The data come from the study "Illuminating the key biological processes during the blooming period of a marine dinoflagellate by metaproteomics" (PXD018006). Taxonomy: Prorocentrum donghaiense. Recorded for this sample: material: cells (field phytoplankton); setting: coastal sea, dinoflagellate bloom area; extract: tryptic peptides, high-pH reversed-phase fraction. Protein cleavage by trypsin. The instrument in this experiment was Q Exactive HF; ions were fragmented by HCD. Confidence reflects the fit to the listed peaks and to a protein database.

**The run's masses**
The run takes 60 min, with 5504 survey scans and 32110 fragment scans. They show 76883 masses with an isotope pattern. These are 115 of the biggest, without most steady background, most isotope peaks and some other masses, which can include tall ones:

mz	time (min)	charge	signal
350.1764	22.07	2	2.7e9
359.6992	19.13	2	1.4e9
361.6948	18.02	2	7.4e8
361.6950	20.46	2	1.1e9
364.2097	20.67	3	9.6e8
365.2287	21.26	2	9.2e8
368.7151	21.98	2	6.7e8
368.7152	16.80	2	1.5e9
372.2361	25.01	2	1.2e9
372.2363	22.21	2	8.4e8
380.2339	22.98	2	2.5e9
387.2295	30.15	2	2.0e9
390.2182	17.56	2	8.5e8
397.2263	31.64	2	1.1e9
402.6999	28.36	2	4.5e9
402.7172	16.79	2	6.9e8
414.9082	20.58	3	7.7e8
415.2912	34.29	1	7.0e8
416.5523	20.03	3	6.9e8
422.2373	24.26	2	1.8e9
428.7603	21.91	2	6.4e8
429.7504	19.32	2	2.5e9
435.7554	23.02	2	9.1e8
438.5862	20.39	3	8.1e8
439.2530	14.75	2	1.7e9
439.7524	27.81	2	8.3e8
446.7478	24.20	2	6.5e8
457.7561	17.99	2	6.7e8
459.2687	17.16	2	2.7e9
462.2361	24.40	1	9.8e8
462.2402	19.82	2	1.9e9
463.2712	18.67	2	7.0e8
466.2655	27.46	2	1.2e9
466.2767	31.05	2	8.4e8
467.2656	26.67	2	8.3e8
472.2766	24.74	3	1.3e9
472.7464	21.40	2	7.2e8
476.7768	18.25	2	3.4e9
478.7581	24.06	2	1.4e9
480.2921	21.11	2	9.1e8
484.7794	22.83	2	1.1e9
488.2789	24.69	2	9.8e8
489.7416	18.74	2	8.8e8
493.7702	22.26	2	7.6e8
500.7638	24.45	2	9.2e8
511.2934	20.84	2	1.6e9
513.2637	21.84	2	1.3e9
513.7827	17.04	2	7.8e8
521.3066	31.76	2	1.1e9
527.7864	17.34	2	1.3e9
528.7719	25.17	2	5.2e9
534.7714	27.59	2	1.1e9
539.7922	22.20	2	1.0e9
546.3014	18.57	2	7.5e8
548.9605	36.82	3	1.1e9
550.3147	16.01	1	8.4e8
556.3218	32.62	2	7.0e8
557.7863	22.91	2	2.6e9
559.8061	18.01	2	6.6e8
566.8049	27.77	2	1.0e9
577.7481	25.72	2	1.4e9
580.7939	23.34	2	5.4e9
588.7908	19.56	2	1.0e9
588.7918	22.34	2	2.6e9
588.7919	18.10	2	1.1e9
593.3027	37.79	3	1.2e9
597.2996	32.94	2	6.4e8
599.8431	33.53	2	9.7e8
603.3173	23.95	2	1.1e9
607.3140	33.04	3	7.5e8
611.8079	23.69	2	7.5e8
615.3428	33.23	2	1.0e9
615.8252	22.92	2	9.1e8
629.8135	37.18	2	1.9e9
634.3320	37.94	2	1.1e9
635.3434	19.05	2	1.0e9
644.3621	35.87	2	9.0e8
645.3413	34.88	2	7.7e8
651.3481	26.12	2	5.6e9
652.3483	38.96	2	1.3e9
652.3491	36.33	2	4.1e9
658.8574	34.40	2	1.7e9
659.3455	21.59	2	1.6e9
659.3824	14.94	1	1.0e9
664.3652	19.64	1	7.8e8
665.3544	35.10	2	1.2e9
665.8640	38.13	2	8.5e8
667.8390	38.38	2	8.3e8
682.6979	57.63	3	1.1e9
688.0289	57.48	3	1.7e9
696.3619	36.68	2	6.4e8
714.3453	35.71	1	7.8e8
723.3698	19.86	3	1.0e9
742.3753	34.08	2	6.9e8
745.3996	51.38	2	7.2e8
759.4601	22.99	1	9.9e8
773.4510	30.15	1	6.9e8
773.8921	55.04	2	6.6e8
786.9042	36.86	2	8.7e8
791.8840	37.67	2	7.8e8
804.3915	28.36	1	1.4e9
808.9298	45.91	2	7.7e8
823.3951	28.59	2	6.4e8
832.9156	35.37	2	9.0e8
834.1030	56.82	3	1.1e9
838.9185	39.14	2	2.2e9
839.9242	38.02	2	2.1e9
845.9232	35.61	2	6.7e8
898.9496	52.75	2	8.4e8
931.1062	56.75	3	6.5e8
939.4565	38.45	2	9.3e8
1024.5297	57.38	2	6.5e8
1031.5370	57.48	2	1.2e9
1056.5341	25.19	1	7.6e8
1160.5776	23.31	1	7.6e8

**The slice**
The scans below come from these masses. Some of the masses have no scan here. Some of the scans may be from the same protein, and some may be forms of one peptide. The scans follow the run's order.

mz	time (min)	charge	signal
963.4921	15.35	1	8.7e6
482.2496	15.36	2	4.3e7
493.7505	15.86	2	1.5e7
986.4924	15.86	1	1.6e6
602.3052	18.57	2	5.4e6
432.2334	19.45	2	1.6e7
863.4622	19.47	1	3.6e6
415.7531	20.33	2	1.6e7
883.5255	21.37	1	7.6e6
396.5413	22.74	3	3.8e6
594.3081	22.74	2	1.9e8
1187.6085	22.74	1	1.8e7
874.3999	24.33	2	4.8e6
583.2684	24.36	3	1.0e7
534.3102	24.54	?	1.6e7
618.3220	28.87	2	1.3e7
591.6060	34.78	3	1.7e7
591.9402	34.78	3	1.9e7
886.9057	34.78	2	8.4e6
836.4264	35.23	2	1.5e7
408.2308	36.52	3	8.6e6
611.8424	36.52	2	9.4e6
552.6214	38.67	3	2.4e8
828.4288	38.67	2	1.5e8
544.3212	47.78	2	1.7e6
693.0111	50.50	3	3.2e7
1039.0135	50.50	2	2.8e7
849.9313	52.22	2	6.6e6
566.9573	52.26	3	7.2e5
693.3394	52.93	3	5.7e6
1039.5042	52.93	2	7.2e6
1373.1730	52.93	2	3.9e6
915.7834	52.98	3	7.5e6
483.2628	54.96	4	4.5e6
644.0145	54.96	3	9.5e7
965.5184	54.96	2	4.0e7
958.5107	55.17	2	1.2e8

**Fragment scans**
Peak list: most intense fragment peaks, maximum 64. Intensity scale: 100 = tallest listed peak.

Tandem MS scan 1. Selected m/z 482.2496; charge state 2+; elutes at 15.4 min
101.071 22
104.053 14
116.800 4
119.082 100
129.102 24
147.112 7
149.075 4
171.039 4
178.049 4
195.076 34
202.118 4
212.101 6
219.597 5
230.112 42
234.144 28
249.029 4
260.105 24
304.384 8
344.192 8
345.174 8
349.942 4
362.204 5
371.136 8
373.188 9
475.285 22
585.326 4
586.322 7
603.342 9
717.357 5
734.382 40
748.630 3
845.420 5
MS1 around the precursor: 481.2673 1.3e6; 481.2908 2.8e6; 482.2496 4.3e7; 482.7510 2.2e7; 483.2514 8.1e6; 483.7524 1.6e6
What each peak is: 101.071 -> imm(Q) | 104.053 -> imm(M) | 129.102 -> y1-H2O | 147.112 -> y1 | 202.118 -> a2 | 212.101 -> b2-H2O | 230.112 -> b2 | 234.144 -> y2 | 260.105 -> internal QM | 344.192 -> y3-H2O | 345.174 -> y3-NH3 | 362.204 -> y3 | 373.188 -> internal MQL | 475.285 -> y4 | 586.322 -> y5-NH3 | 603.342 -> y5 | 717.357 -> y6-NH3 | 734.382 -> y6 | 845.420 -> y7-NH3
Call: TQMQLQSK
Confidence: 0.99
From: Uncharacterized protein (PCOR1329_LOCUS54067, A0ABN9V2P2, Prorocentrum cordatum)

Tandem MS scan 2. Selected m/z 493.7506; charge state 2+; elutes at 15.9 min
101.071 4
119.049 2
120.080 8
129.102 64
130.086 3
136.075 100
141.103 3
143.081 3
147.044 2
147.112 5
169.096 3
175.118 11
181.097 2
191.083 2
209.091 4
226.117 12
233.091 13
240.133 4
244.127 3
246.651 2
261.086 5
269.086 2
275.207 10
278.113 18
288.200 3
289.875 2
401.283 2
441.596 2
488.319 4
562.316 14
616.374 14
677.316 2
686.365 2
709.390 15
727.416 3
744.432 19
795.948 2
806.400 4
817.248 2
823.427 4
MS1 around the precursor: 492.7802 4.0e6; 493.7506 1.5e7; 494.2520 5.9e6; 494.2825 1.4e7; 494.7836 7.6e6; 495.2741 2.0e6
What each peak is: 120.080 -> imm(F) | 129.102 -> y1-H2O | 130.086 -> y1-NH3 | 136.075 -> imm(Y) | 147.112 -> y1 | 261.086 -> b2-NH3 | 275.207 -> y2 | 278.113 -> b2 | 562.316 -> y5 | 709.390 -> y6 | 806.400 -> y7-NH3 | 823.427 -> y7
Call: YNFGTEKK
Confidence: 0.99
From: Uncharacterized protein (PCOR1329_LOCUS80949, A0ABN9Y2A2, Prorocentrum cordatum)

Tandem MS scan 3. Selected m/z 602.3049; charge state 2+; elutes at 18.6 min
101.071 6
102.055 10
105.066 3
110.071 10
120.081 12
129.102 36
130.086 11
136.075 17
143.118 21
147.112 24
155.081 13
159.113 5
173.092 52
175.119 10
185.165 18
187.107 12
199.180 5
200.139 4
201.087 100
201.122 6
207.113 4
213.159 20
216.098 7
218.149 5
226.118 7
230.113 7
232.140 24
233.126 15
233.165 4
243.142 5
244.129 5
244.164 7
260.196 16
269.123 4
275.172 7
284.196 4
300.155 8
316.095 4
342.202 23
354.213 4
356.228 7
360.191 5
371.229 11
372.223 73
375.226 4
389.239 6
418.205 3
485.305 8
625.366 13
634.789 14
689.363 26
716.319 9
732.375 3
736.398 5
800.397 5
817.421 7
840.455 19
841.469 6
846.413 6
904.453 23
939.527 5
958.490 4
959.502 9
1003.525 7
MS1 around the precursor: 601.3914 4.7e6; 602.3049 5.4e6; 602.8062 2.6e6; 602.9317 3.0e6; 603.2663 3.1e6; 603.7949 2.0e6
What each peak is: 101.071 -> imm(Q) | 102.055 -> imm(E) | 129.102 -> y1-H2O | 130.086 -> y1-NH3 | 147.112 -> y1 | 155.081 -> internal PG | 159.113 -> internal VS-CO | 173.092 -> a2 | 187.107 -> internal VS | 200.139 -> y2-H2O | 201.087 -> b2 | 201.122 -> y2-NH3 | 216.098 -> internal SQ | 218.149 -> y2 | 226.118 -> internal PGA | 275.172 -> y3 | 300.155 -> b3 | 354.213 -> y4-H2O | 372.223 -> y4 | 485.305 -> y5 | 625.366 -> y7-CH4SO | 689.363 -> y7 | 800.397 -> y8-NH3 | 817.421 -> y8 | 840.455 -> y9-CH4SO | 904.453 -> y9 | 939.527 -> y10-CH4SO | 1003.525 -> y10
Call: AEVSQGM[Oxidation]LPGAK
Confidence: 0.99
From: PspA/IM30 family protein (PCOR1329_LOCUS5771, A0ABN9PXF2, Prorocentrum cordatum)

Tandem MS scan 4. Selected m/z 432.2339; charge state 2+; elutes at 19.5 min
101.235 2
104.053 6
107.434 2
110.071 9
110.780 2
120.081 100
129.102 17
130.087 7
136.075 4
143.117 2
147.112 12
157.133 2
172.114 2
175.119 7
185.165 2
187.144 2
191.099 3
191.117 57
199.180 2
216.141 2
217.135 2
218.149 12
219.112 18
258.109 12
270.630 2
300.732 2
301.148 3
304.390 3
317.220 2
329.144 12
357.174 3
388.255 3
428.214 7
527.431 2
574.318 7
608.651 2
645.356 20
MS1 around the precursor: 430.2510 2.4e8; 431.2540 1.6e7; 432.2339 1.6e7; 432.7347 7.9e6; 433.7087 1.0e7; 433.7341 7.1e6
What each peak is: 120.081 -> imm(F) | 129.102 -> y1-H2O | 130.087 -> y1-NH3 | 147.112 -> y1 | 191.117 -> a2 | 218.149 -> y2 | 219.112 -> b2 | 258.109 -> internal AAD | 317.220 -> y3 | 329.144 -> internal AADA | 357.174 -> internal ADAV | 388.255 -> y4 | 574.318 -> y6 | 645.356 -> y7
Call: AFAADAVAK
Confidence: 0.95
From: Phosphoglycerate dehydrogenase (PCOR1329_LOCUS46319, A0ABN9UAK7, Prorocentrum cordatum)

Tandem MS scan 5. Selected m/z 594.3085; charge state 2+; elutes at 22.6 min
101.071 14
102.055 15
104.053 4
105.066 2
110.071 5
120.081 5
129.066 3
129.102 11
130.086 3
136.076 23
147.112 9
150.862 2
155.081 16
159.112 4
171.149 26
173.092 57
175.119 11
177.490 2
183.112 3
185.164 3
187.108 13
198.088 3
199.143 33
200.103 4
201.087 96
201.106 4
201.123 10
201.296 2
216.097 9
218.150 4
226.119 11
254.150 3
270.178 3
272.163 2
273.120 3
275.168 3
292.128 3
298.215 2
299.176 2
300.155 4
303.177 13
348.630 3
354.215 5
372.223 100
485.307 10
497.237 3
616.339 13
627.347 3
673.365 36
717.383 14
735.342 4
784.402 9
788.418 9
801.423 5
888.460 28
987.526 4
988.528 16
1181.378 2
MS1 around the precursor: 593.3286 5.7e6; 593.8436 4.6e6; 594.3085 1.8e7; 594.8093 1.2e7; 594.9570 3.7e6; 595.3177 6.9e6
Against scan 3, this peptide measures about 15.99 Da lighter. Recurring here: that scan's b2, b3, y1, y2, y3, y4 and y5. Moved by the same mass: scan 3's y7 to 673.365, y8 to 801.423, y9 to 888.460, y10 to 987.526.
What each peak is: 101.071 -> imm(Q) | 102.055 -> imm(E) | 104.053 -> imm(M) | 129.066 -> internal GA | 129.102 -> y1-H2O | 130.086 -> y1-NH3 | 147.112 -> y1 | 155.081 -> internal PG | 159.112 -> internal VS-CO | 173.092 -> a2 | 187.108 -> internal VS | 198.088 -> internal SQ-H2O | 201.087 -> b2 | 201.123 -> y2-NH3 | 216.097 -> internal SQ | 218.150 -> y2 | 226.119 -> internal PGA | 272.163 -> a3 | 273.120 -> internal SQG | 275.168 -> y3 | 300.155 -> b3 | 354.215 -> y4-H2O | 372.223 -> y4 | 485.307 -> y5 | 497.237 -> b5-H2O | 673.365 -> y7 | 784.402 -> y8-NH3 | 801.423 -> y8 | 888.460 -> y9 | 987.526 -> y10
Call: AEVSQGMLPGAK
Confidence: 0.99
From: PspA/IM30 family protein (PCOR1329_LOCUS5771, A0ABN9PXF2, Prorocentrum cordatum)

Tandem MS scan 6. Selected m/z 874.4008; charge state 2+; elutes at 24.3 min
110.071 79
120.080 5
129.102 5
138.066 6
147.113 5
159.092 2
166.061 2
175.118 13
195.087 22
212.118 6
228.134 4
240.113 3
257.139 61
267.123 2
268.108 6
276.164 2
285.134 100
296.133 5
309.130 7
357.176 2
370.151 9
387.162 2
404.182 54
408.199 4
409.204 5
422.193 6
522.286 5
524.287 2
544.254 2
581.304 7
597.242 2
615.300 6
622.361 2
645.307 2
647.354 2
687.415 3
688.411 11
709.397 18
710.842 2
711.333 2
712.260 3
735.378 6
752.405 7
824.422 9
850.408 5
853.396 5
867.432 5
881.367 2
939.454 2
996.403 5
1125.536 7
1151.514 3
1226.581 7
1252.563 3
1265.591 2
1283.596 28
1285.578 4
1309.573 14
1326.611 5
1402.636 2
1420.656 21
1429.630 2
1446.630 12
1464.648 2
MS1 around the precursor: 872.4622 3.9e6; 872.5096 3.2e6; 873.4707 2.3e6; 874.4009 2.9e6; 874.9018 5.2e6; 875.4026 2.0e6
What each peak is: 110.071 -> imm(H) | 120.080 -> imm(F) | 159.092 -> imm(W) | 175.118 -> y1 | 195.087 -> internal HG | 257.139 -> a2 | 267.123 -> b2-H2O | 276.164 -> y2 | 285.134 -> b2 | 296.133 -> internal HGT | 404.182 -> b3-H2O | 422.193 -> b3 | 524.287 -> y4 | 581.304 -> y5 | 735.378 -> y6-NH3 | 752.405 -> y6 | 850.408 -> y7-NH3 | 867.432 -> y7 | 881.367 -> b7 | 996.403 -> b8 | 1151.514 -> y9-NH3 | 1252.563 -> y10-NH3 | 1309.573 -> y11-NH3 | 1326.611 -> y11 | 1446.630 -> y12-NH3
Call: HFHGTWDDK[Carbamyl]GTFTR
Confidence: 0.90
From: Uncharacterized protein (PCOR1329_LOCUS14948, A0ABN9QV20, Prorocentrum cordatum)

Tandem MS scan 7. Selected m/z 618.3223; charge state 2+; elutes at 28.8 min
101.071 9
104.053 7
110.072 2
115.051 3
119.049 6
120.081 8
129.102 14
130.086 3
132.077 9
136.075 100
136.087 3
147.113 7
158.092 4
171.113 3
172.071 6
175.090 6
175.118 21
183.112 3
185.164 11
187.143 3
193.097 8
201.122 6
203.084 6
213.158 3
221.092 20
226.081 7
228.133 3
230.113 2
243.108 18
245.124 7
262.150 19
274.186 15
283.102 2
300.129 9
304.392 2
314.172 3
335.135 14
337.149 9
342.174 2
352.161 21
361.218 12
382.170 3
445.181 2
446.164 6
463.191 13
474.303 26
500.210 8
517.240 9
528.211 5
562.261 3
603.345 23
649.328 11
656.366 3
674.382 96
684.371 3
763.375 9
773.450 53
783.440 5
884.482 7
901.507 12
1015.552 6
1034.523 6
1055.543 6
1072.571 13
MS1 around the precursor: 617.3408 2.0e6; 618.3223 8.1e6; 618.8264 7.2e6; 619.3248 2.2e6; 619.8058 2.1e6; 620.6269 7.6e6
What each peak is: 101.071 -> imm(Q) | 136.075 -> imm(Y) | 158.092 -> y1-NH3 | 171.113 -> internal VA | 172.071 -> internal GN | 175.118 -> y1 | 185.164 -> internal LV-CO | 193.097 -> a2 | 213.158 -> internal LV | 221.092 -> b2 | 228.133 -> internal QV | 243.108 -> internal NQ | 245.124 -> y2-NH3 | 262.150 -> y2 | 300.129 -> internal GNQ | 314.172 -> internal AEL | 335.135 -> b3 | 342.174 -> internal NQV | 361.218 -> y3 | 445.181 -> b4-H2O | 446.164 -> b4-NH3 | 463.191 -> b4 | 474.303 -> y4 | 562.261 -> b5 | 603.345 -> y5 | 656.366 -> y6-H2O | 674.382 -> y6 | 773.450 -> y7 | 884.482 -> y8-NH3 | 901.507 -> y8 | 1015.552 -> y9 | 1055.543 -> y10-NH3 | 1072.571 -> y10
Call: YGNQVAELVSR
Confidence: 0.99
From: ABC transporter domain-containing protein (PCOR1329_LOCUS52772, A0ABN9UY55, Prorocentrum cordatum)

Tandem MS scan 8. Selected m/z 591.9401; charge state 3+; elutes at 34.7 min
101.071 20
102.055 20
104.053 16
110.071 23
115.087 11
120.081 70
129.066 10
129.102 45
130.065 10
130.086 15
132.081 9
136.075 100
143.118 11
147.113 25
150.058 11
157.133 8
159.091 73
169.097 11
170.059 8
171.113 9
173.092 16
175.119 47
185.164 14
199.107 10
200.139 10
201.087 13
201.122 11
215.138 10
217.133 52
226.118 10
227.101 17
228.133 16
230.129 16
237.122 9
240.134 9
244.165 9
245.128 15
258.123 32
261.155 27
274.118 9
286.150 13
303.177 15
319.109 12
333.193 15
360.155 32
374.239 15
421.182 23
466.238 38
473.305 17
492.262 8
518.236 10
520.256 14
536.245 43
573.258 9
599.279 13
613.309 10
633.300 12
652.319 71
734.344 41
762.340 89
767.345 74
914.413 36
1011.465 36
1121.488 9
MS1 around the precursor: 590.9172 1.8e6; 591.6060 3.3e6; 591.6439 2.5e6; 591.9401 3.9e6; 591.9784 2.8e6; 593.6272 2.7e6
What each peak is: 101.071 -> imm(Q) | 102.055 -> imm(E) | 120.081 -> imm(F) | 136.075 -> imm(Y) | 159.091 -> imm(W) | 175.119 -> y1 | 199.107 -> internal PE-CO | 217.133 -> internal PF-CO | 227.101 -> internal PE | 237.122 -> a2 | 245.128 -> internal PF | 286.150 -> y2-NH3 | 303.177 -> y2 | 360.155 -> internal PFD | 466.238 -> y3 | 518.236 -> b4-H2O | 536.245 -> b4 | 633.300 -> b5 | 652.319 -> y4 | 734.344 -> a6 | 762.340 -> b6 | 767.345 -> y5 | 914.413 -> y6 | 1011.465 -> y7 | 1121.488 -> b9
Call: YTRDPEPFDWYQR as its M+1 isotope
Confidence: 0.99
From: Methyltransferase type 11 domain-containing protein (PCOR1329_LOCUS35508, A0ABN9T4M2, Prorocentrum cordatum)

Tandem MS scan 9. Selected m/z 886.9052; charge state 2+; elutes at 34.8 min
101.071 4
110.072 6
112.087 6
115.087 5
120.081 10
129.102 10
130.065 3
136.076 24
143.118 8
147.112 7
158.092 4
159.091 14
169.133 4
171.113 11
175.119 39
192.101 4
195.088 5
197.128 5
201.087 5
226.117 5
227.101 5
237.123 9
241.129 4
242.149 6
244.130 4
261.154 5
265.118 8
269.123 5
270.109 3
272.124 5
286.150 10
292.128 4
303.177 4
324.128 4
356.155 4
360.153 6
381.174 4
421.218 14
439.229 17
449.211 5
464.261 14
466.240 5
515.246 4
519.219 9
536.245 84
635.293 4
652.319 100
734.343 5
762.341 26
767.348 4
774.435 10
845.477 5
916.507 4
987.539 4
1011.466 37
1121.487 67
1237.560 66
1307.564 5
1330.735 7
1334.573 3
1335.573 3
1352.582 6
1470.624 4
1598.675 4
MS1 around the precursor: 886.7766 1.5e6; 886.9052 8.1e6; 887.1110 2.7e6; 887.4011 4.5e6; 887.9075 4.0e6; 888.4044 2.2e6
What each peak is: 101.071 -> imm(Q) | 112.087 -> imm(R-NH3) | 120.081 -> imm(F) | 136.076 -> imm(Y) | 158.092 -> y1-NH3 | 159.091 -> imm(W) | 175.119 -> y1 | 227.101 -> internal PE | 237.123 -> a2 | 265.118 -> b2 | 286.150 -> y2-NH3 | 292.128 -> internal YQ | 303.177 -> y2 | 360.153 -> internal PFD | 421.218 -> b3 | 449.211 -> y3-NH3 | 466.240 -> y3 | 519.219 -> b4-NH3 | 536.245 -> b4 | 635.293 -> y4-NH3 | 652.319 -> y4 | 734.343 -> a6 | 762.341 -> b6 | 767.348 -> y5 | 1011.466 -> y7 | 1121.487 -> b9 | 1237.560 -> y9 | 1307.564 -> b10 | 1334.573 -> y10-H2O | 1335.573 -> y10-H2O iso1 | 1352.582 -> y10 | 1470.624 -> b11 | 1598.675 -> b12
Call: YTRDPEPFDWYQR
Confidence: 0.99
From: Methyltransferase type 11 domain-containing protein (PCOR1329_LOCUS35508, A0ABN9T4M2, Prorocentrum cordatum)

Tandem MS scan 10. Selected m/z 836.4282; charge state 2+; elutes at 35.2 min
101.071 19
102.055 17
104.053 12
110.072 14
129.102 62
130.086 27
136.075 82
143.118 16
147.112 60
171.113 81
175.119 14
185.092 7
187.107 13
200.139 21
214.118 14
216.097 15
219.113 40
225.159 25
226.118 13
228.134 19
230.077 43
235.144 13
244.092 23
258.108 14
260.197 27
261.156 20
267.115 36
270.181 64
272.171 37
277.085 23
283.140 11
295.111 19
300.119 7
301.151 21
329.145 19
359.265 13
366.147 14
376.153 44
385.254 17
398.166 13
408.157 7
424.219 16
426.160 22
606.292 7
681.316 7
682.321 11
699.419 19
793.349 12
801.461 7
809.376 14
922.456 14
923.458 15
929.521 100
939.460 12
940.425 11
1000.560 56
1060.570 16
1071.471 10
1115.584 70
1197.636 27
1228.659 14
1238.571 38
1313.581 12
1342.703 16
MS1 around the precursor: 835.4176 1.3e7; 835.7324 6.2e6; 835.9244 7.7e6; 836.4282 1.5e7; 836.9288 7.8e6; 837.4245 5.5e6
What each peak is: 101.071 -> imm(Q) | 102.055 -> imm(E) | 104.053 -> imm(M) | 110.072 -> imm(H) | 129.102 -> y1-H2O | 130.086 -> y1-NH3 | 147.112 -> y1 | 260.197 -> y2 | 277.085 -> b2 | 359.265 -> y3 | 376.153 -> b3 | 940.425 -> b8 | 1060.570 -> y9 | 1197.636 -> y10 | 1313.581 -> b11
Call: M[Oxidation]EVVHEAQMLEVLK
Confidence: 0.98
From: a variant or close relative of Phosphoglycerate dehydrogenase (PCOR1329_LOCUS46319, A0ABN9UAK7, Prorocentrum cordatum)
Probable second peptide in the scan: GGDVNIDAPGQYVLPR, 2+, precursor 835.93. Ions: 175.119 -> y1 | 230.077 -> b3 | 272.171 -> y2 | 329.145 -> b4 | 385.254 -> y3 | 929.521 -> y8 | 1000.560 -> y9 | 1115.584 -> y10 | 1342.703 -> y12

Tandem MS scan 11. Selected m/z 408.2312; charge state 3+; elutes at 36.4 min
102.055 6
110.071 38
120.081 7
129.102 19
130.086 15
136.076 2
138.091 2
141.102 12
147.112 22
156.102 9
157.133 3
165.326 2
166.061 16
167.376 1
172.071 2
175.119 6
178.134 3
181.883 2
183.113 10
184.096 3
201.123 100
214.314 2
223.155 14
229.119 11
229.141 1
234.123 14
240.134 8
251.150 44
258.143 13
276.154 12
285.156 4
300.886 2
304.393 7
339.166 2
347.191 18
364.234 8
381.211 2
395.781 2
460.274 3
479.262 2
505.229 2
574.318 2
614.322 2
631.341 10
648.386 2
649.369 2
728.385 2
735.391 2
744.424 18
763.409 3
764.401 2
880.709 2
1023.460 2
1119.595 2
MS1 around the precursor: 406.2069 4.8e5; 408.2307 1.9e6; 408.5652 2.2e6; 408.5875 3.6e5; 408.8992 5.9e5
What each peak is: 102.055 -> imm(E) | 110.071 -> imm(H) | 129.102 -> y1-H2O | 130.086 -> y1-NH3 | 147.112 -> y1 | 172.071 -> internal GN | 201.123 -> a2 | 223.155 -> internal LH-CO | 229.119 -> b2 | 240.134 -> b4 2+ | 251.150 -> internal LH | 258.143 -> y2-H2O | 276.154 -> y2 | 285.156 -> internal LGN | 347.191 -> y3 | 364.234 -> internal LLH | 460.274 -> y4 | 479.262 -> b4 | 574.318 -> y5 | 631.341 -> y6 | 649.369 -> b6 | 744.424 -> y7 | 763.409 -> b7
Call: DLLHLGNLAEK
Confidence: 0.99
From: Eukaryotic translation initiation factor 3 subunit C (PCOR1329_LOCUS17165, A0ABN9R6N6, Prorocentrum cordatum)

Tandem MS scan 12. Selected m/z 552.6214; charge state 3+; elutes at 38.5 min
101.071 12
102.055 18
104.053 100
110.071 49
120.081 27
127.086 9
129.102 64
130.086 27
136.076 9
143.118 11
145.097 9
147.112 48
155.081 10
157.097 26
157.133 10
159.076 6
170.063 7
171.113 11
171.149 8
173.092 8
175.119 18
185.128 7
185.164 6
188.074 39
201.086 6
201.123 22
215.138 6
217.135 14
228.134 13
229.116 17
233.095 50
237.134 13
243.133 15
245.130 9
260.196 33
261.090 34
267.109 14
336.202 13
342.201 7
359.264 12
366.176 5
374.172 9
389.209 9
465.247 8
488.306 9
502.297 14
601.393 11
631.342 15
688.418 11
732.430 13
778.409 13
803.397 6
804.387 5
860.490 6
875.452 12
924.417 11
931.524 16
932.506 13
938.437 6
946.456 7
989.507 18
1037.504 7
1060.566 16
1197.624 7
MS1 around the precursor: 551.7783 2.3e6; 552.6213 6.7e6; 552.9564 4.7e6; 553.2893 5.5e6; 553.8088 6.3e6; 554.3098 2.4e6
Compared with scan 10, the neutral mass is about 16.00 Da lighter. Recurring here: that scan's y1, y2, y3, y9 and y10. Shifted by that mass: scan 10's b2 to 261.090, b8 to 924.417.
What each peak is: 101.071 -> imm(Q) | 102.055 -> imm(E) | 104.053 -> imm(M) | 110.071 -> imm(H) | 129.102 -> y1-H2O | 130.086 -> y1-NH3 | 147.112 -> y1 | 173.092 -> internal EA-CO | 201.086 -> internal EA | 201.123 -> internal EV-CO | 215.138 -> internal LE-CO | 217.135 -> internal ML-CO | 229.116 -> internal EV | 233.095 -> a2 | 237.134 -> internal VH | 243.133 -> internal LE | 245.130 -> internal ML | 260.196 -> y2 | 261.090 -> b2 | 267.109 -> internal HE | 336.202 -> internal VVH | 342.201 -> internal LEV | 359.264 -> y3 | 366.176 -> internal VHE | 374.172 -> internal MLE | 465.247 -> internal EVVH | 488.306 -> y4 | 601.393 -> y5 | 732.430 -> y6 | 860.490 -> y7 | 924.417 -> b8 | 931.524 -> y8 | 1060.566 -> y9 | 1197.624 -> y10
Call: MEVVHEAQMLEVLK
Confidence: 0.99
From: a variant or close relative of Phosphoglycerate dehydrogenase (PCOR1329_LOCUS46319, A0ABN9UAK7, Prorocentrum cordatum)

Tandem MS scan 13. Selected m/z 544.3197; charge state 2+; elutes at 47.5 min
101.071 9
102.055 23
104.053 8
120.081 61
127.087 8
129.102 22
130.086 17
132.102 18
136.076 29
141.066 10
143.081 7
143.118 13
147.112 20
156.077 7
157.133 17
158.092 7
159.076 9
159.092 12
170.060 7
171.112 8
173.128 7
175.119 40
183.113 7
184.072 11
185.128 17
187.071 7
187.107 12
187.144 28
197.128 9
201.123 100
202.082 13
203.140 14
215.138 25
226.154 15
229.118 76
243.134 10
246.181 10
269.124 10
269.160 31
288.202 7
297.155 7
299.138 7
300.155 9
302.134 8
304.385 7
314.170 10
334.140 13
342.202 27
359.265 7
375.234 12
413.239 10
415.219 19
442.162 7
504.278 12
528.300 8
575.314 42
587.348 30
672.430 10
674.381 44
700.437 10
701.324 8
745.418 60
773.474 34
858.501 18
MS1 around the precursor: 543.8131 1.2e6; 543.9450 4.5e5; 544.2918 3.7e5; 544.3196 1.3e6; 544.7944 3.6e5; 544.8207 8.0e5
What each peak is: 102.055 -> imm(E) | 129.102 -> y1-H2O | 130.086 -> y1-NH3 | 147.112 -> y1 | 184.072 -> b2-H2O | 202.082 -> b2 | 246.181 -> y2 | 297.155 -> b3-H2O | 359.265 -> y3 | 672.430 -> y6 | 773.474 -> y7
Call: [Carbamyl]-GTITAELIVK
Confidence: 0.30
Not ruled out: another sequence or form, 0.70
From: Uncharacterized protein (PCOR1329_LOCUS14948, A0ABN9QV20, Prorocentrum cordatum), if the peptide is right

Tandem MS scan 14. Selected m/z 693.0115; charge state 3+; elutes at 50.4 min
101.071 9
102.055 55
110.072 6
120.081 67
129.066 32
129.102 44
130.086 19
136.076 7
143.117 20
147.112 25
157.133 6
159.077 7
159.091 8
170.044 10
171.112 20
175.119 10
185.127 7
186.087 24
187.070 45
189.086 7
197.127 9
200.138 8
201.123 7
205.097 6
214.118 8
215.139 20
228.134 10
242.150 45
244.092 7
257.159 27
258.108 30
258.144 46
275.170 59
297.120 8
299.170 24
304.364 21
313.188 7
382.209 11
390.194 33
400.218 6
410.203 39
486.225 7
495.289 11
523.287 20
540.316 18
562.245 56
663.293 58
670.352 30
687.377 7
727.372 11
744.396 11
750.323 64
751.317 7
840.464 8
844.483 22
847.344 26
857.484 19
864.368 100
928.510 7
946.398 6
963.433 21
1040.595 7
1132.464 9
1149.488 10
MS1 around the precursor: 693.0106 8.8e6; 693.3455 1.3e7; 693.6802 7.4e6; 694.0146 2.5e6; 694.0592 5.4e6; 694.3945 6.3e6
What each peak is: 101.071 -> a2 | 102.055 -> imm(E) | 120.081 -> imm(F) | 129.066 -> b2 | 129.102 -> y1-H2O | 130.086 -> y1-NH3 | 143.117 -> internal GI-CO | 147.112 -> y1 | 157.133 -> internal IA-CO | 159.077 -> internal TG | 171.112 -> internal GI | 185.127 -> internal IA | 186.087 -> internal AN | 187.070 -> internal GE | 189.086 -> internal ST | 200.138 -> internal NL-CO | 205.097 -> internal FG | 214.118 -> internal VN | 228.134 -> internal NL | 242.150 -> b3 | 244.092 -> internal DQ | 257.159 -> y2-H2O | 258.108 -> internal AGE | 258.144 -> y2-NH3 | 275.170 -> y2 | 299.170 -> internal IAN | 313.188 -> b4 | 390.194 -> y3 | 410.203 -> b5-NH3 | 523.287 -> b6-NH3 | 540.316 -> b6 | 562.245 -> y5 | 663.293 -> y6 | 670.352 -> b7-NH3 | 687.377 -> b7 | 727.372 -> b8-NH3 | 744.396 -> b8 | 750.323 -> y7 | 840.464 -> b9-NH3 | 847.344 -> y8-NH3 | 857.484 -> b9 | 864.368 -> y8 | 928.510 -> b10 | 946.398 -> y9-NH3 | 963.433 -> y9 | 1132.464 -> y11-NH3 | 1149.488 -> y11
Call: AGIANLFGLAGEVNSTGDDQK
Confidence: 0.99
From: Fructose-1,6-bisphosphatase, cytosolic (PCOR1329_LOCUS28817, A0ABN9SFS9, Prorocentrum cordatum)

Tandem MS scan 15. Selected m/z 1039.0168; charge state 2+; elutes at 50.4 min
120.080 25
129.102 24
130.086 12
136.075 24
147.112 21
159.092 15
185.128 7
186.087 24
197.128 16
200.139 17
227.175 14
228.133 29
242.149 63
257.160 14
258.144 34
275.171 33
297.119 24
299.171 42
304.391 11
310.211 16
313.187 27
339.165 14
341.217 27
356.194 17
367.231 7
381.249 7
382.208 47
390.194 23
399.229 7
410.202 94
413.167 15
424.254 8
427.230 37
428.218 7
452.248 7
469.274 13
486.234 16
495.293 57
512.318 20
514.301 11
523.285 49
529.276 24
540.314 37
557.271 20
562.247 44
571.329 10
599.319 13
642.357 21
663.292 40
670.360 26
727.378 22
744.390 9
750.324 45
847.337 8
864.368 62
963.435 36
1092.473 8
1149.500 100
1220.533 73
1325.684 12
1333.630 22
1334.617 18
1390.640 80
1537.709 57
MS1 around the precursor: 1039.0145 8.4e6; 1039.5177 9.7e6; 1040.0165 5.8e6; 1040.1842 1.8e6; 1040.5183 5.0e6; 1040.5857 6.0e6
Same neutral mass as scan 14, at another charge and at about the same time. Recurring here: that scan's y2, y3, y5, y6, y7, y8, y9 and y11.
What each peak is: 120.080 -> imm(F) | 129.102 -> y1-H2O | 130.086 -> y1-NH3 | 147.112 -> y1 | 185.128 -> internal IA | 186.087 -> internal AN | 200.139 -> internal NL-CO | 228.133 -> internal NL | 242.149 -> b3 | 257.160 -> y2-H2O | 258.144 -> y2-NH3 | 275.171 -> y2 | 299.171 -> internal IAN | 313.187 -> b4 | 356.194 -> internal GIAN | 390.194 -> y3 | 410.202 -> b5-NH3 | 427.230 -> b5 | 512.318 -> a6 | 523.285 -> b6-NH3 | 540.314 -> b6 | 562.247 -> y5 | 663.292 -> y6 | 670.360 -> b7-NH3 | 727.378 -> b8-NH3 | 750.324 -> y7 | 847.337 -> y8-NH3 | 864.368 -> y8 | 963.435 -> y9 | 1092.473 -> y10 | 1149.500 -> y11 | 1220.533 -> y12 | 1333.630 -> y13 | 1390.640 -> y14 | 1537.709 -> y15
Call: AGIANLFGLAGEVNSTGDDQK
Confidence: 0.99
From: Fructose-1,6-bisphosphatase, cytosolic (PCOR1329_LOCUS28817, A0ABN9SFS9, Prorocentrum cordatum)

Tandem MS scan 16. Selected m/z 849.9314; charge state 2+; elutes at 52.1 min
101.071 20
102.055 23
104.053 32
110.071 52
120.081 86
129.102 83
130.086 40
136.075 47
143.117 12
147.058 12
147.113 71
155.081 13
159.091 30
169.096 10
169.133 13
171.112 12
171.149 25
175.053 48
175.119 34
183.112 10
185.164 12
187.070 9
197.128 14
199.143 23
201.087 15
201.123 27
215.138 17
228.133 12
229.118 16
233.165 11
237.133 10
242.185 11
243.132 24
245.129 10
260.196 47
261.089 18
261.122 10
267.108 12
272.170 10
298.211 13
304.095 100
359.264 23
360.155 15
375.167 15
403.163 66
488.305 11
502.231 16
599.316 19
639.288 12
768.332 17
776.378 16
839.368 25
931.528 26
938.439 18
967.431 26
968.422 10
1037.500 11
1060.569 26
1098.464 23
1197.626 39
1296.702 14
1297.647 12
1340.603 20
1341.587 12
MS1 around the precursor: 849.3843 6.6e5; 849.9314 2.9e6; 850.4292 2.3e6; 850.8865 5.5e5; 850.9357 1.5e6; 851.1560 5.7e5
Compared with scan 12, this peptide measures about 43.01 Da heavier. Recurring here: scan 12's y1, y2, y3, y4, y8, y9 and y10. Shifted by that mass: that scan's b2 to 304.095, b8 to 967.431.
What each peak is: 101.071 -> imm(Q) | 102.055 -> imm(E) | 104.053 -> imm(M) | 110.071 -> imm(H) | 129.102 -> y1-H2O | 130.086 -> y1-NH3 | 147.058 -> a1 | 147.113 -> y1 | 171.149 -> internal VV-CO | 175.053 -> b1 | 199.143 -> internal VV | 201.087 -> internal EA | 201.123 -> internal EV-CO | 215.138 -> internal LE-CO | 229.118 -> internal EV | 237.133 -> internal VH | 242.185 -> y2-H2O | 243.132 -> internal LE | 245.129 -> internal ML | 260.196 -> y2 | 267.108 -> internal HE | 304.095 -> b2 | 359.264 -> y3 | 375.167 -> a3 | 403.163 -> b3 | 488.305 -> y4 | 502.231 -> b4 | 599.316 -> y10 2+ | 639.288 -> b5 | 768.332 -> b6 | 839.368 -> b7 | 931.528 -> y8 | 967.431 -> b8 | 1060.569 -> y9 | 1098.464 -> b9 | 1197.626 -> y10 | 1296.702 -> y11 | 1340.603 -> b11
Call: [Carbamyl]-MEVVHEAQMLEVLK
Confidence: 0.90
From: a variant or close relative of Phosphoglycerate dehydrogenase (PCOR1329_LOCUS46319, A0ABN9UAK7, Prorocentrum cordatum)

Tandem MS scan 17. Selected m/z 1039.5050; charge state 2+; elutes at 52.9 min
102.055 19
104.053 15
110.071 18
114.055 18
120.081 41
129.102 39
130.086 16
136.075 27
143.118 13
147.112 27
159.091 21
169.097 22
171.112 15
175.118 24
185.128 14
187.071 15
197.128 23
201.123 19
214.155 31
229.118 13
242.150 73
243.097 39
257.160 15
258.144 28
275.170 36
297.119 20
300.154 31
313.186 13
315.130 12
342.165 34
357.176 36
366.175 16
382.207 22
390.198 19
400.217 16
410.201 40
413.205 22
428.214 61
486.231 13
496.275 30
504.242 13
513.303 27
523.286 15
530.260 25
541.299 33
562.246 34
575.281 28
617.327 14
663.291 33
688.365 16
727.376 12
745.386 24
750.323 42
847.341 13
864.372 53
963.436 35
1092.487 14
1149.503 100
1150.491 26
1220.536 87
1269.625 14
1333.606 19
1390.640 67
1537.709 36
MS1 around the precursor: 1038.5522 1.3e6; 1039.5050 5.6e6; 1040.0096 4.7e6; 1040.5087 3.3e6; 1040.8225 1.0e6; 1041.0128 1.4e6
Relative to scan 15, this peptide measures about 0.98 Da heavier. Recurring here: that scan's y7, y8, y9, y10, y11, y12, y14 and y15. Shifted by that mass: scan 15's b5 to 428.214, b6 to 541.299.
What each peak is: 102.055 -> imm(E) | 120.081 -> imm(F) | 129.102 -> y1-H2O | 130.086 -> y1-NH3 | 143.118 -> internal GI-CO | 147.112 -> y1 | 171.112 -> internal GI | 185.128 -> internal IA | 187.071 -> internal AN[Deamidated] | 201.123 -> internal N[Deamidated]L-CO | 214.155 -> a3 | 229.118 -> internal N[Deamidated]L | 242.150 -> b3 | 257.160 -> y2-H2O | 258.144 -> y2-NH3 | 275.170 -> y2 | 300.154 -> internal IAN[Deamidated] | 313.186 -> b4 | 357.176 -> internal GIAN[Deamidated] | 390.198 -> y3 | 400.217 -> a5 | 410.201 -> b5-H2O | 428.214 -> b5 | 513.303 -> a6 | 523.286 -> b6-H2O | 541.299 -> b6 | 562.246 -> y5 | 663.291 -> y6 | 688.365 -> b7 | 727.376 -> b8-H2O | 745.386 -> b8 | 750.323 -> y7 | 847.341 -> y8-NH3 | 864.372 -> y8 | 963.436 -> y9 | 1092.487 -> y10 | 1149.503 -> y11 | 1220.536 -> y12 | 1390.640 -> y14 | 1537.709 -> y15
Call: AGIAN[Deamidated]LFGLAGEVNSTGDDQK
Confidence: 0.99
From: Fructose-1,6-bisphosphatase, cytosolic (PCOR1329_LOCUS28817, A0ABN9SFS9, Prorocentrum cordatum)

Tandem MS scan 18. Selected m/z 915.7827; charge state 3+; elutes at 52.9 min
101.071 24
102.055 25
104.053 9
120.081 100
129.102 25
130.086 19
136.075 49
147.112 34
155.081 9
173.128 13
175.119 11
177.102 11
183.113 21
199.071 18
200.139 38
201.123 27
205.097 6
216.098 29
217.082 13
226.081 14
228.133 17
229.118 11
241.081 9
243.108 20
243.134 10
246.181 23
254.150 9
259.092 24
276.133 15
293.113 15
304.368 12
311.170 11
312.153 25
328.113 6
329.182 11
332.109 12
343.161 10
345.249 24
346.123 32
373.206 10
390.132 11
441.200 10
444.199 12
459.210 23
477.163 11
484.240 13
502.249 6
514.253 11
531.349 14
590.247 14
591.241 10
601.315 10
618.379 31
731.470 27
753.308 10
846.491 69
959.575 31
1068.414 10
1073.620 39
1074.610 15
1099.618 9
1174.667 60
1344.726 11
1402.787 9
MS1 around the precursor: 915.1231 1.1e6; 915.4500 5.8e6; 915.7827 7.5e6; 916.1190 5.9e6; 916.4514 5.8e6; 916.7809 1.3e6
What each peak is: 101.071 -> imm(Q) | 102.055 -> imm(E) | 104.053 -> imm(M) | 120.081 -> imm(F) | 129.102 -> y1-H2O | 130.086 -> y1-NH3 | 136.075 -> imm(Y) | 147.112 -> y1 | 173.128 -> y3 2+ | 177.102 -> internal GF-CO | 183.113 -> b2-H2O | 199.071 -> internal SE-H2O | 200.139 -> internal NI-CO | 201.123 -> b2 | 205.097 -> internal GF | 216.098 -> internal TN | 217.082 -> internal SE | 228.133 -> internal NI | 229.118 -> internal ID | 241.081 -> internal EE-H2O | 243.108 -> internal QN | 246.181 -> y2 | 259.092 -> internal EE | 276.133 -> internal FQ | 293.113 -> internal YE | 311.170 -> internal NIT-H2O | 312.153 -> b3-H2O | 328.113 -> internal SEE-H2O | 329.182 -> internal NIT | 343.161 -> internal NID | 345.249 -> y3 | 346.123 -> internal SEE | 373.206 -> internal SSVV | 390.132 -> internal EEM | 441.200 -> b4-H2O | 459.210 -> b4 | 477.163 -> internal SEEM | 531.349 -> y5 | 590.247 -> b5 | 618.379 -> y6 | 731.470 -> y7 | 753.308 -> b6 | 846.491 -> y8 | 959.575 -> y9 | 1068.414 -> b9 | 1073.620 -> y10 | 1174.667 -> y11
Call: LSEEMYEEGFQNITNIDISSVVVK as its M+1 isotope
Confidence: 0.80
Not ruled out: LSEEMYEEGFQN[Deamidated]ITNIDISSVVVK, 0.15
The 1 Da shift has two readings: isotope or deamidation.
From: Methyltransferase type 11 domain-containing protein (PCOR1329_LOCUS35508, A0ABN9T4M2, Prorocentrum cordatum)

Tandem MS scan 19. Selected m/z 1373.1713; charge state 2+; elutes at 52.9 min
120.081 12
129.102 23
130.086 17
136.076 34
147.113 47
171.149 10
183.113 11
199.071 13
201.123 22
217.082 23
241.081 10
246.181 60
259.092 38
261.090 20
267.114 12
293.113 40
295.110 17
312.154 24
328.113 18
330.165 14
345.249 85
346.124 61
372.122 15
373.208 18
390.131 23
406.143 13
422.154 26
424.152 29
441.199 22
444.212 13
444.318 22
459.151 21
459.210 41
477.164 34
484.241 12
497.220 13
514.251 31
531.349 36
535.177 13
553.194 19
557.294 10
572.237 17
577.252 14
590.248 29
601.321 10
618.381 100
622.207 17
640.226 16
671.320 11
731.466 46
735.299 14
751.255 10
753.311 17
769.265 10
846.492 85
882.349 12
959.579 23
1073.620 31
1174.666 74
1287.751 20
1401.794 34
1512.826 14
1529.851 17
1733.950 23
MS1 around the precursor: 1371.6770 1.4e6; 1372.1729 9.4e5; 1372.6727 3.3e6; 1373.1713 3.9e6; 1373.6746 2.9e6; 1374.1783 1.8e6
What each peak is: 120.081 -> imm(F) | 129.102 -> y1-H2O | 130.086 -> y1-NH3 | 136.076 -> imm(Y) | 147.113 -> y1 | 183.113 -> b2-H2O | 199.071 -> internal SE-H2O | 201.123 -> b2 | 217.082 -> internal SE | 241.081 -> internal EE-H2O | 246.181 -> y2 | 259.092 -> internal EE | 261.090 -> internal EM | 267.114 -> internal MY-CO | 293.113 -> internal YE | 295.110 -> internal MY | 312.154 -> b3-H2O | 328.113 -> internal SEE-H2O | 330.165 -> b3 | 345.249 -> y3 | 346.124 -> internal SEE | 372.122 -> internal EEM-H2O | 373.208 -> internal SSVV | 390.131 -> internal EEM | 406.143 -> internal EMY-H2O | 422.154 -> internal YEE | 424.152 -> internal EMY | 441.199 -> b4-H2O | 444.212 -> internal TNID | 444.318 -> y4 | 459.210 -> b4 | 477.164 -> internal SEEM | 531.349 -> y5 | 553.194 -> internal EEMY | 572.237 -> b5-H2O | 590.248 -> b5 | 618.381 -> y6 | 731.466 -> y7 | 735.299 -> b6-H2O | 753.311 -> b6 | 846.492 -> y8 | 882.349 -> b7 | 959.579 -> y9 | 1073.620 -> y10 | 1174.666 -> y11 | 1287.751 -> y12 | 1401.794 -> y13 | 1512.826 -> y14-NH3 | 1529.851 -> y14 | 1733.950 -> y16
Call: LSEEMYEEGFQNITNIDISSVVVK as its M+1 isotope
Confidence: 0.99
From: Methyltransferase type 11 domain-containing protein (PCOR1329_LOCUS35508, A0ABN9T4M2, Prorocentrum cordatum)

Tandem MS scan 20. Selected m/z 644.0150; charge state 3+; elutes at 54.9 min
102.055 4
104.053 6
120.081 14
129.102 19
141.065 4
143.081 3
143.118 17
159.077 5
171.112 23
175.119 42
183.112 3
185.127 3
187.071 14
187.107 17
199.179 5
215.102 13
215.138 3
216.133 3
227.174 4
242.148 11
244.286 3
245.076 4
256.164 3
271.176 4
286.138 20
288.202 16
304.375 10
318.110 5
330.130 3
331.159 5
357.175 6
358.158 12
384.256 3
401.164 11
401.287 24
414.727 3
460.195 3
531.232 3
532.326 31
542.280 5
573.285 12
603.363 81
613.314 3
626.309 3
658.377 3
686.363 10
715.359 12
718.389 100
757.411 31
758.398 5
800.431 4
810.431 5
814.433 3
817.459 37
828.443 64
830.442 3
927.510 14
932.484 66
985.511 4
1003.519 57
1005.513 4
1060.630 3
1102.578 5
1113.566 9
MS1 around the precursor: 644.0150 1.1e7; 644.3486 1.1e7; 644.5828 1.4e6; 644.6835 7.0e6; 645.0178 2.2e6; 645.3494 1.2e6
What each peak is: 102.055 -> imm(E) | 104.053 -> imm(M) | 143.081 -> internal AA | 143.118 -> internal AV-CO | 159.077 -> internal AD-CO | 171.112 -> internal AV | 175.119 -> y1 | 185.127 -> internal LA | 187.071 -> internal AD | 187.107 -> internal DV-CO | 199.179 -> internal LL-CO | 215.102 -> internal DV | 216.133 -> b2 | 227.174 -> internal LL | 242.148 -> internal AAV | 245.076 -> internal DE | 256.164 -> internal LAA | 271.176 -> y2-NH3 | 286.138 -> internal VAD | 288.202 -> y2 | 318.110 -> internal DAM | 330.130 -> internal DVD | 331.159 -> b3 | 357.175 -> internal AVAD | 358.158 -> internal DEL | 384.256 -> y3-NH3 | 401.164 -> internal ADVD | 401.287 -> y3 | 414.727 -> b8 2+ | 460.195 -> b4 | 532.326 -> y4 | 573.285 -> b5 | 603.363 -> y5 | 658.377 -> a6 | 686.363 -> b6 | 718.389 -> y6 | 757.411 -> b7 | 800.431 -> y15 2+ | 810.431 -> b8-H2O | 817.459 -> y7 | 828.443 -> b8 | 927.510 -> b9 | 932.484 -> y8 | 985.511 -> y9-H2O | 1003.519 -> y9 | 1102.578 -> y10 | 1113.566 -> b11
Call: SKDELLAAVADVDAMIIR
Confidence: 0.99
From: Phosphoglycerate dehydrogenase (PCOR1329_LOCUS46319, A0ABN9UAK7, Prorocentrum cordatum)

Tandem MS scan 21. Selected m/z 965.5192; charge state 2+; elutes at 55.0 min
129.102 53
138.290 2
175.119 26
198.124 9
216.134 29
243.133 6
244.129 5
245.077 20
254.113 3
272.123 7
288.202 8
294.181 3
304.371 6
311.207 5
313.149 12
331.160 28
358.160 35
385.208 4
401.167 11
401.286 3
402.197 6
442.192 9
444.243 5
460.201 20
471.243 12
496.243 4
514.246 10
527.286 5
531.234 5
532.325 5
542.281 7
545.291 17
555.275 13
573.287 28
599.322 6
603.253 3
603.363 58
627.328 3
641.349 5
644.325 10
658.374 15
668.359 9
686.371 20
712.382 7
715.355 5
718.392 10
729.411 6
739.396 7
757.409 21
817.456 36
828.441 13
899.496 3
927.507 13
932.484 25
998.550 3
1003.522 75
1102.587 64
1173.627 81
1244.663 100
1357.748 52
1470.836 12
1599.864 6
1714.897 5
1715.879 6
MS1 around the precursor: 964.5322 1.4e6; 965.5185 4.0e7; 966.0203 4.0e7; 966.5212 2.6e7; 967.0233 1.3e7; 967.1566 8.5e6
Same neutral mass as scan 20, at another charge and at about the same time. Shared peaks include that scan's y3, y4, y5, y6, y7, y8, y9 and y10.
What each peak is: 175.119 -> y1 | 198.124 -> b2-H2O | 216.134 -> b2 | 243.133 -> internal EL | 244.129 -> internal KD | 245.077 -> internal DE | 288.202 -> y2 | 313.149 -> b3-H2O | 331.160 -> b3 | 358.160 -> internal DEL | 385.208 -> internal VADV | 401.167 -> internal ADVD | 401.286 -> y3 | 442.192 -> b4-H2O | 460.201 -> b4 | 471.243 -> internal DELL | 532.325 -> y4 | 545.291 -> a5 | 555.275 -> b5-H2O | 573.287 -> b5 | 603.363 -> y5 | 658.374 -> a6 | 668.359 -> b6-H2O | 686.371 -> b6 | 718.392 -> y6 | 729.411 -> a7 | 739.396 -> b7-H2O | 757.409 -> b7 | 817.456 -> y7 | 828.441 -> b8 | 927.507 -> b9 | 932.484 -> y8 | 998.550 -> b10 | 1003.522 -> y9 | 1102.587 -> y10 | 1173.627 -> y11 | 1244.663 -> y12 | 1357.748 -> y13 | 1470.836 -> y14 | 1599.864 -> y15 | 1714.897 -> y16
Call: SKDELLAAVADVDAMIIR
Confidence: 0.99
From: Phosphoglycerate dehydrogenase (PCOR1329_LOCUS46319, A0ABN9UAK7, Prorocentrum cordatum)

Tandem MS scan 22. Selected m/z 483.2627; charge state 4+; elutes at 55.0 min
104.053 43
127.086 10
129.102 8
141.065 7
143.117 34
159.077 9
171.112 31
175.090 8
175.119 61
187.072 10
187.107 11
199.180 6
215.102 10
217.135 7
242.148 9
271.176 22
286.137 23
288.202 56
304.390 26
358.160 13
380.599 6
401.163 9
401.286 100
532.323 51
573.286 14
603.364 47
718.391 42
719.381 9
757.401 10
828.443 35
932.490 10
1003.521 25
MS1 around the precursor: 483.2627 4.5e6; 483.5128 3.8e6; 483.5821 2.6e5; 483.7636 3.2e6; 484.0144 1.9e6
Same neutral mass as scan 20, in a different charge state and at about the same time. The peaks in common include that scan's y1, y2, y3, y4, y5, y6, y8 and y9.
What each peak is: 104.053 -> imm(M) | 143.117 -> internal AV-CO | 159.077 -> internal AD-CO | 171.112 -> internal AV | 175.119 -> y1 | 187.072 -> internal AD | 187.107 -> internal DV-CO | 215.102 -> internal DV | 242.148 -> internal AAV | 271.176 -> y2-NH3 | 286.137 -> internal VAD | 288.202 -> y2 | 358.160 -> internal DEL | 401.163 -> internal ADVD | 401.286 -> y3 | 532.323 -> y4 | 573.286 -> b5 | 603.364 -> y5 | 718.391 -> y6 | 757.401 -> b7 | 828.443 -> b8 | 932.490 -> y8 | 1003.521 -> y9
Call: SKDELLAAVADVDAMIIR
Confidence: 0.99
From: Phosphoglycerate dehydrogenase (PCOR1329_LOCUS46319, A0ABN9UAK7, Prorocentrum cordatum)

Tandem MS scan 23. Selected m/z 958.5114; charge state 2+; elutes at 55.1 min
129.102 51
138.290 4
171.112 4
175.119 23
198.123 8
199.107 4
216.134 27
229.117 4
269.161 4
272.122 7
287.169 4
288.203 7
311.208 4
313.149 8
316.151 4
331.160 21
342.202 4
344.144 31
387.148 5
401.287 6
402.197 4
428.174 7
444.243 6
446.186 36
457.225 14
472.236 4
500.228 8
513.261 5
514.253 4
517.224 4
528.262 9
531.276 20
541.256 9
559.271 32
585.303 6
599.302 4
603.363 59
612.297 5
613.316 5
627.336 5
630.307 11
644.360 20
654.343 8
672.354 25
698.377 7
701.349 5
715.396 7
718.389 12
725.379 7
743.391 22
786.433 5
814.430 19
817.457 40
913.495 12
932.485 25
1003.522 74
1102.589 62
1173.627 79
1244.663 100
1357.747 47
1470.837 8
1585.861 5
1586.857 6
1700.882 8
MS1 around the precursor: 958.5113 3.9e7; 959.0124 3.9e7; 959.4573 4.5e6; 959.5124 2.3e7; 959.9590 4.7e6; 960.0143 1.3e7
What each peak is: 171.112 -> internal AV | 175.119 -> y1 | 198.123 -> b2-H2O | 199.107 -> b2-NH3 | 216.134 -> b2 | 229.117 -> internal DL | 288.203 -> y2 | 313.149 -> b3-H2O | 331.160 -> b3 | 342.202 -> internal DLL | 344.144 -> internal DDL | 401.287 -> y3 | 428.174 -> b4-H2O | 446.186 -> b4 | 457.225 -> internal DDLL | 472.236 -> internal KDDL | 531.276 -> a5 | 541.256 -> b5-H2O | 559.271 -> b5 | 603.363 -> y5 | 644.360 -> a6 | 654.343 -> b6-H2O | 672.354 -> b6 | 715.396 -> a7 | 718.389 -> y6 | 725.379 -> b7-H2O | 743.391 -> b7 | 786.433 -> a8 | 814.430 -> b8 | 817.457 -> y7 | 913.495 -> b9 | 932.485 -> y8 | 1003.522 -> y9 | 1102.589 -> y10 | 1173.627 -> y11 | 1244.663 -> y12 | 1357.747 -> y13 | 1470.837 -> y14 | 1585.861 -> y15 | 1586.857 -> y15 iso1 | 1700.882 -> y16
Call: SKDDLLAAVADVDAMIIR
Confidence: 0.75
Not ruled out: another sequence or form, 0.25

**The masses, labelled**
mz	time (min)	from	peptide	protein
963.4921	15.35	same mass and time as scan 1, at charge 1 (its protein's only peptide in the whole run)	TQMQLQSK	Uncharacterized protein (A0ABN9V2P2) (rests on one peptide)
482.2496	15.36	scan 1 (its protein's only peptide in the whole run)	TQMQLQSK	Uncharacterized protein (A0ABN9V2P2) (rests on one peptide)
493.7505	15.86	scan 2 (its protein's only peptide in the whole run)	YNFGTEKK	Uncharacterized protein (A0ABN9Y2A2) (rests on one peptide)
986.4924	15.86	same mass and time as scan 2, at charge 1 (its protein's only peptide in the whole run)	YNFGTEKK	Uncharacterized protein (A0ABN9Y2A2) (rests on one peptide)
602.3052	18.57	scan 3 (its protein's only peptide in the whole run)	AEVSQGM[Oxidation]LPGAK	PspA/IM30 family protein (A0ABN9PXF2) (rests on one peptide)
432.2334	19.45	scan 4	AFAADAVAK	Phosphoglycerate dehydrogenase (A0ABN9UAK7)
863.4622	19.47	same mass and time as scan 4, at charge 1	AFAADAVAK	Phosphoglycerate dehydrogenase (A0ABN9UAK7)
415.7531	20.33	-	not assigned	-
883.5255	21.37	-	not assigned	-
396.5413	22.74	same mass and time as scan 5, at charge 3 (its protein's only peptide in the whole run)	AEVSQGMLPGAK	PspA/IM30 family protein (A0ABN9PXF2) (rests on one peptide)
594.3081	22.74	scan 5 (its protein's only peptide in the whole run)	AEVSQGMLPGAK	PspA/IM30 family protein (A0ABN9PXF2) (rests on one peptide)
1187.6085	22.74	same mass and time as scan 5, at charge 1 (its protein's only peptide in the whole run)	AEVSQGMLPGAK	PspA/IM30 family protein (A0ABN9PXF2) (rests on one peptide)
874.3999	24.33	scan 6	HFHGTWDDK[Carbamyl]GTFTR	Uncharacterized protein (A0ABN9QV20)
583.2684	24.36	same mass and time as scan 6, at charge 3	HFHGTWDDK[Carbamyl]GTFTR	Uncharacterized protein (A0ABN9QV20)
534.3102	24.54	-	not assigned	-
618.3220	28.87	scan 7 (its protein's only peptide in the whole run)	YGNQVAELVSR	ABC transporter domain-containing protein (A0ABN9UY55) (rests on one peptide)
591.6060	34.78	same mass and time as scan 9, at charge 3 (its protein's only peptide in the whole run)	YTRDPEPFDWYQR	Methyltransferase type 11 domain-containing protein (A0ABN9T4M2) (rests on one peptide)
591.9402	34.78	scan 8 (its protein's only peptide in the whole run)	YTRDPEPFDWYQR as its M+1 isotope	Methyltransferase type 11 domain-containing protein (A0ABN9T4M2) (rests on one peptide)
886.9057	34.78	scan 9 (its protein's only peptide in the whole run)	YTRDPEPFDWYQR	Methyltransferase type 11 domain-containing protein (A0ABN9T4M2) (rests on one peptide)
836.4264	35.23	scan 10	M[Oxidation]EVVHEAQMLEVLK	a variant or close relative of Phosphoglycerate dehydrogenase (A0ABN9UAK7)
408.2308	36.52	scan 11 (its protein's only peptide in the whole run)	DLLHLGNLAEK	Eukaryotic translation initiation factor 3 subunit C (A0ABN9R6N6) (rests on one peptide)
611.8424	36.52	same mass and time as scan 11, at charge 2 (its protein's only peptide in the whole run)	DLLHLGNLAEK	Eukaryotic translation initiation factor 3 subunit C (A0ABN9R6N6) (rests on one peptide)
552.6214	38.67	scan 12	MEVVHEAQMLEVLK	a variant or close relative of Phosphoglycerate dehydrogenase (A0ABN9UAK7)
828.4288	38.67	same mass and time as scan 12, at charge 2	MEVVHEAQMLEVLK	a variant or close relative of Phosphoglycerate dehydrogenase (A0ABN9UAK7)
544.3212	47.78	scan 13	[Carbamyl]-GTITAELIVK (only a guess)	Uncharacterized protein (A0ABN9QV20), if the peptide is right
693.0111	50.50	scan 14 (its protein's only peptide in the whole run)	AGIANLFGLAGEVNSTGDDQK	Fructose-1,6-bisphosphatase, cytosolic (A0ABN9SFS9) (rests on one peptide)
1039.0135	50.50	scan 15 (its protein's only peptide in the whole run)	AGIANLFGLAGEVNSTGDDQK	Fructose-1,6-bisphosphatase, cytosolic (A0ABN9SFS9) (rests on one peptide)
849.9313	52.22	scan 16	[Carbamyl]-MEVVHEAQMLEVLK	a variant or close relative of Phosphoglycerate dehydrogenase (A0ABN9UAK7)
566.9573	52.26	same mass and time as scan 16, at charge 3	[Carbamyl]-MEVVHEAQMLEVLK	a variant or close relative of Phosphoglycerate dehydrogenase (A0ABN9UAK7)
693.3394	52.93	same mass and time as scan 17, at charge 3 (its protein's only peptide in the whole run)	AGIAN[Deamidated]LFGLAGEVNSTGDDQK	Fructose-1,6-bisphosphatase, cytosolic (A0ABN9SFS9) (rests on one peptide)
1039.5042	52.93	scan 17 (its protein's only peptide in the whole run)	AGIAN[Deamidated]LFGLAGEVNSTGDDQK	Fructose-1,6-bisphosphatase, cytosolic (A0ABN9SFS9) (rests on one peptide)
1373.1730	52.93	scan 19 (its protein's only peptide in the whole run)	LSEEMYEEGFQNITNIDISSVVVK as its M+1 isotope	Methyltransferase type 11 domain-containing protein (A0ABN9T4M2) (rests on one peptide)
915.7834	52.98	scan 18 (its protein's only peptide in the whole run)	LSEEMYEEGFQNITNIDISSVVVK as its M+1 isotope (uncertain)	Methyltransferase type 11 domain-containing protein (A0ABN9T4M2) (rests on one peptide)
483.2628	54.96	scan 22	SKDELLAAVADVDAMIIR	Phosphoglycerate dehydrogenase (A0ABN9UAK7)
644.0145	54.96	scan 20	SKDELLAAVADVDAMIIR	Phosphoglycerate dehydrogenase (A0ABN9UAK7)
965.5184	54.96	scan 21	SKDELLAAVADVDAMIIR	Phosphoglycerate dehydrogenase (A0ABN9UAK7)
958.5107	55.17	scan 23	SKDDLLAAVADVDAMIIR (uncertain)	-

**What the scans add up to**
- Scans 4, 10, 12, 16, 20, 21 and 22: 3 peptides of Phosphoglycerate dehydrogenase (PCOR1329_LOCUS46319, A0ABN9UAK7, Prorocentrum cordatum) or of its close relatives.
- Scans 8, 9, 18 and 19: 2 peptides of Methyltransferase type 11 domain-containing protein (PCOR1329_LOCUS35508, A0ABN9T4M2, Prorocentrum cordatum). These scans cover residues 14-26 and 54-77 of its 211 residues.